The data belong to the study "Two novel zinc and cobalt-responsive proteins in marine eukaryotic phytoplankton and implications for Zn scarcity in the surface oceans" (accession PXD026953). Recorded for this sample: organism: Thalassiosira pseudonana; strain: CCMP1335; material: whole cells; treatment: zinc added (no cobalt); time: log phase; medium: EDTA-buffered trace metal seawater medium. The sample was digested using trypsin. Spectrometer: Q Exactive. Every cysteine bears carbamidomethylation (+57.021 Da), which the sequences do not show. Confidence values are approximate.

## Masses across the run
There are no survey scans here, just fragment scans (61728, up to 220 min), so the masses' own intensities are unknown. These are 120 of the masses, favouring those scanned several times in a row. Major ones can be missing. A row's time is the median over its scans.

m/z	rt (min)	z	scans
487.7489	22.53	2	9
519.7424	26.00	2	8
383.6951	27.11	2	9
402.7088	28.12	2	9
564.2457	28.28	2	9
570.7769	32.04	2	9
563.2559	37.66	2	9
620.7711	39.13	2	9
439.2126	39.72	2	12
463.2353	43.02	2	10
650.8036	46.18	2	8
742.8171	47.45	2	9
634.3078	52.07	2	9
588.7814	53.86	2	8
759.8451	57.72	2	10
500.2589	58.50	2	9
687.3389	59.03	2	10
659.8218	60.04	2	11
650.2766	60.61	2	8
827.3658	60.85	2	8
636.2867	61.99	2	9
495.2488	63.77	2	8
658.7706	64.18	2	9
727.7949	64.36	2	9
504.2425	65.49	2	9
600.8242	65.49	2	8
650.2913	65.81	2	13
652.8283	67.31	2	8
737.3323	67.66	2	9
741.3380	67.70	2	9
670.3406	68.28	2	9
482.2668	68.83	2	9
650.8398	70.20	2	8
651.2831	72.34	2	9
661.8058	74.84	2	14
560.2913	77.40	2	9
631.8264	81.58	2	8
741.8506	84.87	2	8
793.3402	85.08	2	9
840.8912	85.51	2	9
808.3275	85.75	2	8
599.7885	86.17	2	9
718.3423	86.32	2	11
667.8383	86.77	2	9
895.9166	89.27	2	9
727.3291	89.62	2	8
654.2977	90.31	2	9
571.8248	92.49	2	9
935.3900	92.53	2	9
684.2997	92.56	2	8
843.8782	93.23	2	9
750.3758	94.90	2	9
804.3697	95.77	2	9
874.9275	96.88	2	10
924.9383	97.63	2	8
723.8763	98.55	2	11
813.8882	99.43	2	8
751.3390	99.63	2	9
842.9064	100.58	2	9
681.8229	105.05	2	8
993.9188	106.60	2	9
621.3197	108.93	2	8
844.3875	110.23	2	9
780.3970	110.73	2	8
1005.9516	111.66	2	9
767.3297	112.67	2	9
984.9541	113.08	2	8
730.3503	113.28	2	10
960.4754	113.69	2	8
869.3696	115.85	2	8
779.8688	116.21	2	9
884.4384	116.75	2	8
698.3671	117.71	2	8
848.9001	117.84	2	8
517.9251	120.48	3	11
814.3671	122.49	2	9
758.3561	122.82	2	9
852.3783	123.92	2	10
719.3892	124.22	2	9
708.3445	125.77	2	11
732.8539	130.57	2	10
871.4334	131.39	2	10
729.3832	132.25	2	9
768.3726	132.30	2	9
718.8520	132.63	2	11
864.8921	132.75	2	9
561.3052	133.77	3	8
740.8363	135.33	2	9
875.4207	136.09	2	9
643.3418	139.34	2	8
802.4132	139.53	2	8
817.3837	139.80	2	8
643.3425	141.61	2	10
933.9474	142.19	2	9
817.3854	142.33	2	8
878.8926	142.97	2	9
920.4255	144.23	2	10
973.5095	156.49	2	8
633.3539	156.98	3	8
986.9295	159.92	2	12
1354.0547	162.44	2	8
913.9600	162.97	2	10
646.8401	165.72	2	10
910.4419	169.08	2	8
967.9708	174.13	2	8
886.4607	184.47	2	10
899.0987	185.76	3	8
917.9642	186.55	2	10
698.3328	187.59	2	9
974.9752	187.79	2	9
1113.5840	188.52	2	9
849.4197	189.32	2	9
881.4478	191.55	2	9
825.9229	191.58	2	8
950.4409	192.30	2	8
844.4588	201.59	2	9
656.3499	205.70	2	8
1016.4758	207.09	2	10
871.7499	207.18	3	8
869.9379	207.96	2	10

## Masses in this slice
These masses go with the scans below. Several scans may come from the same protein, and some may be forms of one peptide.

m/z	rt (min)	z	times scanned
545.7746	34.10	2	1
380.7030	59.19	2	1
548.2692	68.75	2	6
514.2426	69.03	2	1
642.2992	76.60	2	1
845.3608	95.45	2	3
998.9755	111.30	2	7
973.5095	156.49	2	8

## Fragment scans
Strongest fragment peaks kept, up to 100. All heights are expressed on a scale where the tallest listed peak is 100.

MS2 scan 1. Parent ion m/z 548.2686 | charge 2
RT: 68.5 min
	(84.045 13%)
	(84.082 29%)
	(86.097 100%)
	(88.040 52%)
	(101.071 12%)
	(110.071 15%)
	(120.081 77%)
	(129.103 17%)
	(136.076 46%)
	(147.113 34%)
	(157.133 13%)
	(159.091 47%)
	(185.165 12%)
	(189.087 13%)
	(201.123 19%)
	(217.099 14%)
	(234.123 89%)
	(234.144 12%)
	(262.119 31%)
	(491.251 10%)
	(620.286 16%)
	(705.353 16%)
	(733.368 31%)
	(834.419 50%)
Peptide call: NFTLEEQSK 0.99
Source protein: RmlD-like substrate binding domain-containing protein (THAPSDRAFT_40788, B8C3A1, Thalassiosira pseudonana)
Matched peaks:
  147.113 y1 +K
  234.144 y2 +S
  491.251 y4 +EQ
  620.286 y5 +E
  733.368 y6 +L
  834.419 y7 +T
  262.119 b2 +NF
  129.103 y1-H2O
  234.123 a2
  84.045 immonium E-H2O
  84.082 immonium K-NH3
  86.097 immonium L/I
  101.071 immonium Q
  120.081 immonium F

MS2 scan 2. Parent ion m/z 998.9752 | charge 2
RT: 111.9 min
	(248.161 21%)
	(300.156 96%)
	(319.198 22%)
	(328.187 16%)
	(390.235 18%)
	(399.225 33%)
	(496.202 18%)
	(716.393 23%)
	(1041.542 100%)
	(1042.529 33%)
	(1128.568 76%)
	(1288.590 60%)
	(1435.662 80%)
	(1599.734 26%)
Peptide call: ADIVYFCSPNNPTGAAATK 0.99
Source protein: Aspartate aminotransferase (THAPSDRAFT_31394, B8BT02, Thalassiosira pseudonana)
Matched peaks:
  248.161 y2 +TK
  319.198 y3 +A
  390.235 y4 +A
  716.393 y8
  1041.542 y11 +PNN
  1128.568 y12 +S
  1288.590 y13 +C
  1435.662 y14 +F
  300.156 b3 +ADI
  399.225 b4 +V
  328.187 DIV internal

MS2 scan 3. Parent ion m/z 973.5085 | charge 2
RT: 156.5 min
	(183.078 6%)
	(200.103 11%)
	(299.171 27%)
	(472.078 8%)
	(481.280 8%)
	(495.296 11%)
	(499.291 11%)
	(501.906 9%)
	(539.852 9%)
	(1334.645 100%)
Peptide call: AQVVTIPGAGFGPGGEGYLR 0.60
Source protein: Aspartate aminotransferase (THAPSDRAFT_31394, B8BT02, Thalassiosira pseudonana), if the peptide is right
Matched peaks:
  1334.645 y14
  200.103 b2 +AQ
  299.171 b3 +V
  499.291 b5 +VT
  183.078 b2-NH3
  481.280 b5-H2O

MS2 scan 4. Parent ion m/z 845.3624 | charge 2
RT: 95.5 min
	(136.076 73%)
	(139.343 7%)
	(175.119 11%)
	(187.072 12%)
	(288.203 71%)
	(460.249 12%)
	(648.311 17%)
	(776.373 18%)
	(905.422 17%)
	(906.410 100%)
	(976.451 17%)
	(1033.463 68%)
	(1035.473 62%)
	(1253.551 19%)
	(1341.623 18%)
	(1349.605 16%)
Peptide call: EGYSGYGAEQGMGDLR 0.99
Source protein: Aspartate aminotransferase (THAPSDRAFT_31394, B8BT02, Thalassiosira pseudonana)
Matched peaks:
  175.119 y1 +R
  288.203 y2 +L
  460.249 y4 +GD
  648.311 y6 +GM
  776.373 y7 +Q
  905.422 y8 +E
  976.451 y9 +A
  1033.463 y10 +G
  1253.551 y12 +GY
  187.072 b2 +EG
  136.076 immonium Y

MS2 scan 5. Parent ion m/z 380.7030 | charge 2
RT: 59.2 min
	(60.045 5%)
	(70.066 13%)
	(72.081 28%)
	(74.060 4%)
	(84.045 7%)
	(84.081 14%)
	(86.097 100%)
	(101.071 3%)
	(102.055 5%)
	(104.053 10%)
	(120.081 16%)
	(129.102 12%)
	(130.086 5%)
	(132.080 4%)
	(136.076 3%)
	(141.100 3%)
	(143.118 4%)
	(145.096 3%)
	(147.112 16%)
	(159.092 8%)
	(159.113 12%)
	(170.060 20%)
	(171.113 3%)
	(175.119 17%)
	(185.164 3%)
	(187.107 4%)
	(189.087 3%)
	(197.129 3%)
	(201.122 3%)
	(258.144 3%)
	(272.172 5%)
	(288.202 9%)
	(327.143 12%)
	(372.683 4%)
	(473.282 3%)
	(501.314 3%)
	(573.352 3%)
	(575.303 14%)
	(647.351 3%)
Peptide call: none found

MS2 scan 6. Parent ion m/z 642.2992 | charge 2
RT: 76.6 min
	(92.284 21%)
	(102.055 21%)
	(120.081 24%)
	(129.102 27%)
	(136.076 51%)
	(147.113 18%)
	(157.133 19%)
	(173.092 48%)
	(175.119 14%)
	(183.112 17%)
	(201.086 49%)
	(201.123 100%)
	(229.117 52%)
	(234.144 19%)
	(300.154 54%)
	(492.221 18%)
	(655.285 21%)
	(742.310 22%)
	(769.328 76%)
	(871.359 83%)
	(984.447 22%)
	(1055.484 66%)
Peptide call: EVAIECNSFSK 0.99
Source protein: Aspartate aminotransferase (THAPSDRAFT_31394, B8BT02, Thalassiosira pseudonana)
Matched peaks:
  147.113 y1 +K
  234.144 y2 +S
  742.310 y6
  871.359 y7 +E
  984.447 y8 +I
  1055.484 y9 +A
  229.117 b2 +EV
  300.154 b3 +A
  129.102 y1-H2O
  102.055 a1
  201.123 a2
  120.081 immonium F

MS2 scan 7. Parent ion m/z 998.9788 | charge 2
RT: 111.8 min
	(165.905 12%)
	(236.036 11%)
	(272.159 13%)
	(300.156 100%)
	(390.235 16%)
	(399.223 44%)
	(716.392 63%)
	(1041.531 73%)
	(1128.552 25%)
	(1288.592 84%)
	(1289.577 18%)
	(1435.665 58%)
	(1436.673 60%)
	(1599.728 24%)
The same precursor as scan 2 and at about the same time. The peaks in common include that scan's b3, b4, y4, y8, y11, y12, y13 and y14.
Peptide call: ADIVYFCSPNNPTGAAATK 0.90
Source protein: Aspartate aminotransferase (THAPSDRAFT_31394, B8BT02, Thalassiosira pseudonana)
Matched peaks:
  390.235 y4
  716.392 y8
  1041.531 y11 +PNN
  1128.552 y12 +S
  1288.592 y13 +C
  1435.665 y14 +F
  300.156 b3 +ADI
  399.223 b4 +V
  272.159 a3
  1436.673 y14 isotope

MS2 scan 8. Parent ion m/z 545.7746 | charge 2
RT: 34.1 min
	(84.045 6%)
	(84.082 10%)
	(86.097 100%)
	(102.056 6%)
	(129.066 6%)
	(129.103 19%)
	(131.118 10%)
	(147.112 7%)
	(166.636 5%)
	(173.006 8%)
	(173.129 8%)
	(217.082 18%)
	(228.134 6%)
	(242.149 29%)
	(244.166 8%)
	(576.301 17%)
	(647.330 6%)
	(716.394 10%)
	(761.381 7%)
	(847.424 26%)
Peptide call: TDINAPSSTGK 0.90
Source protein: Uncharacterized protein (THAPSDRAFT_12234, B8BVD1, Thalassiosira pseudonana)
Matched peaks:
  147.112 y1 +K
  576.301 y6
  647.330 y7 +A
  761.381 y8 +N
  217.082 b2 +TD
  129.103 y1-H2O
  228.134 IN internal
  84.082 immonium K-NH3
  86.097 immonium L/I

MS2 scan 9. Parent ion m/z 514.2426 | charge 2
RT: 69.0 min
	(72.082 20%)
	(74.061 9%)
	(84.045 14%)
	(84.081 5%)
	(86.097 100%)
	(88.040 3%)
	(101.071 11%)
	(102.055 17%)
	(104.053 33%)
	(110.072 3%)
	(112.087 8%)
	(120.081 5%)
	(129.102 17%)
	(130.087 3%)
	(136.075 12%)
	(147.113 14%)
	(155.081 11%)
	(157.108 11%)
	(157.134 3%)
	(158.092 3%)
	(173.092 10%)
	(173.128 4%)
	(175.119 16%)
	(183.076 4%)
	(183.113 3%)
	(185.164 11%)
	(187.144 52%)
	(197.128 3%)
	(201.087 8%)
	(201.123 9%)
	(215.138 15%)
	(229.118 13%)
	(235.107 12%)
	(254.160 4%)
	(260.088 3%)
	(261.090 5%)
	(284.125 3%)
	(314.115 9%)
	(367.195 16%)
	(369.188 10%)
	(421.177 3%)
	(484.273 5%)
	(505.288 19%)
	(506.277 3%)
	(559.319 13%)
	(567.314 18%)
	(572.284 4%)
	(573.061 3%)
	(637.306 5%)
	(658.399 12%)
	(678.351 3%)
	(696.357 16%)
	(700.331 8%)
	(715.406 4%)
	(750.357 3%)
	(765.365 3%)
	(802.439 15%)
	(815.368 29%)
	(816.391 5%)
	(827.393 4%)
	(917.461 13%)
Peptide call: EAMESIGYK 0.99
Source protein: Aspartate aminotransferase (THAPSDRAFT_31394, B8BT02, Thalassiosira pseudonana)
Matched peaks:
  147.113 y1 +K
  367.195 y3 +GY
  567.314 y5 +SI
  696.357 y6 +E
  827.393 y7 +M
  201.087 b2 +EA
  129.102 y1-H2O
  130.087 y1-NH3
  678.351 y6-H2O
  183.076 b2-H2O
  314.115 b3-H2O
  102.055 a1
  173.092 a2
  84.045 immonium E-H2O
  84.081 immonium K-NH3
  86.097 immonium L/I
  104.053 immonium M
  136.075 immonium Y

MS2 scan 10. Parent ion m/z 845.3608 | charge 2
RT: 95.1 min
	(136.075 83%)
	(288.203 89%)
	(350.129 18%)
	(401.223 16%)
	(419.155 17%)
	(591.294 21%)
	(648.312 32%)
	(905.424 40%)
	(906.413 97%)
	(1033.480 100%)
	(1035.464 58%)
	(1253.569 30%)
Same precursor as scan 4 and at about the same time. Shared peaks include scan 4's y2, y6, y8, y10 and y12.
Peptide call: EGYSGYGAEQGMGDLR 0.90
Source protein: Aspartate aminotransferase (THAPSDRAFT_31394, B8BT02, Thalassiosira pseudonana)
Matched peaks:
  288.203 y2 +LR
  591.294 y5 +MGD
  648.312 y6 +G
  905.424 y8 +EQ
  1033.480 y10 +GA
  1253.569 y12 +GY
  350.129 b3 +EGY
  419.155 b4-H2O
  136.075 immonium Y

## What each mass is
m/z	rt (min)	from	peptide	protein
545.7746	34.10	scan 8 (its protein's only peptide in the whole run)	TDINAPSSTGK	Uncharacterized protein (B8BVD1) (rests on one peptide)
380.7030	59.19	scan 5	unlabelled	-
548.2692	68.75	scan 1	NFTLEEQSK	RmlD-like substrate binding domain-containing protein (B8C3A1)
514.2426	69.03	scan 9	EAMESIGYK	Aspartate aminotransferase (B8BT02)
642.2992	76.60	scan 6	EVAIECNSFSK	Aspartate aminotransferase (B8BT02)
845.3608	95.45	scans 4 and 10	EGYSGYGAEQGMGDLR	Aspartate aminotransferase (B8BT02)
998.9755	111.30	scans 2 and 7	ADIVYFCSPNNPTGAAATK	Aspartate aminotransferase (B8BT02)
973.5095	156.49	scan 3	AQVVTIPGAGFGPGGEGYLR (uncertain)	Aspartate aminotransferase (B8BT02), if the peptide is right

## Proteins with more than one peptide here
- Scans 2, 4, 6, 7, 9 and 10: 4 peptides of Aspartate aminotransferase (THAPSDRAFT_31394, B8BT02, Thalassiosira pseudonana). These scans cover residues 71-86, 180-198, 242-252 and 329-337 of its 409 residues. Scan 3 may belong here too.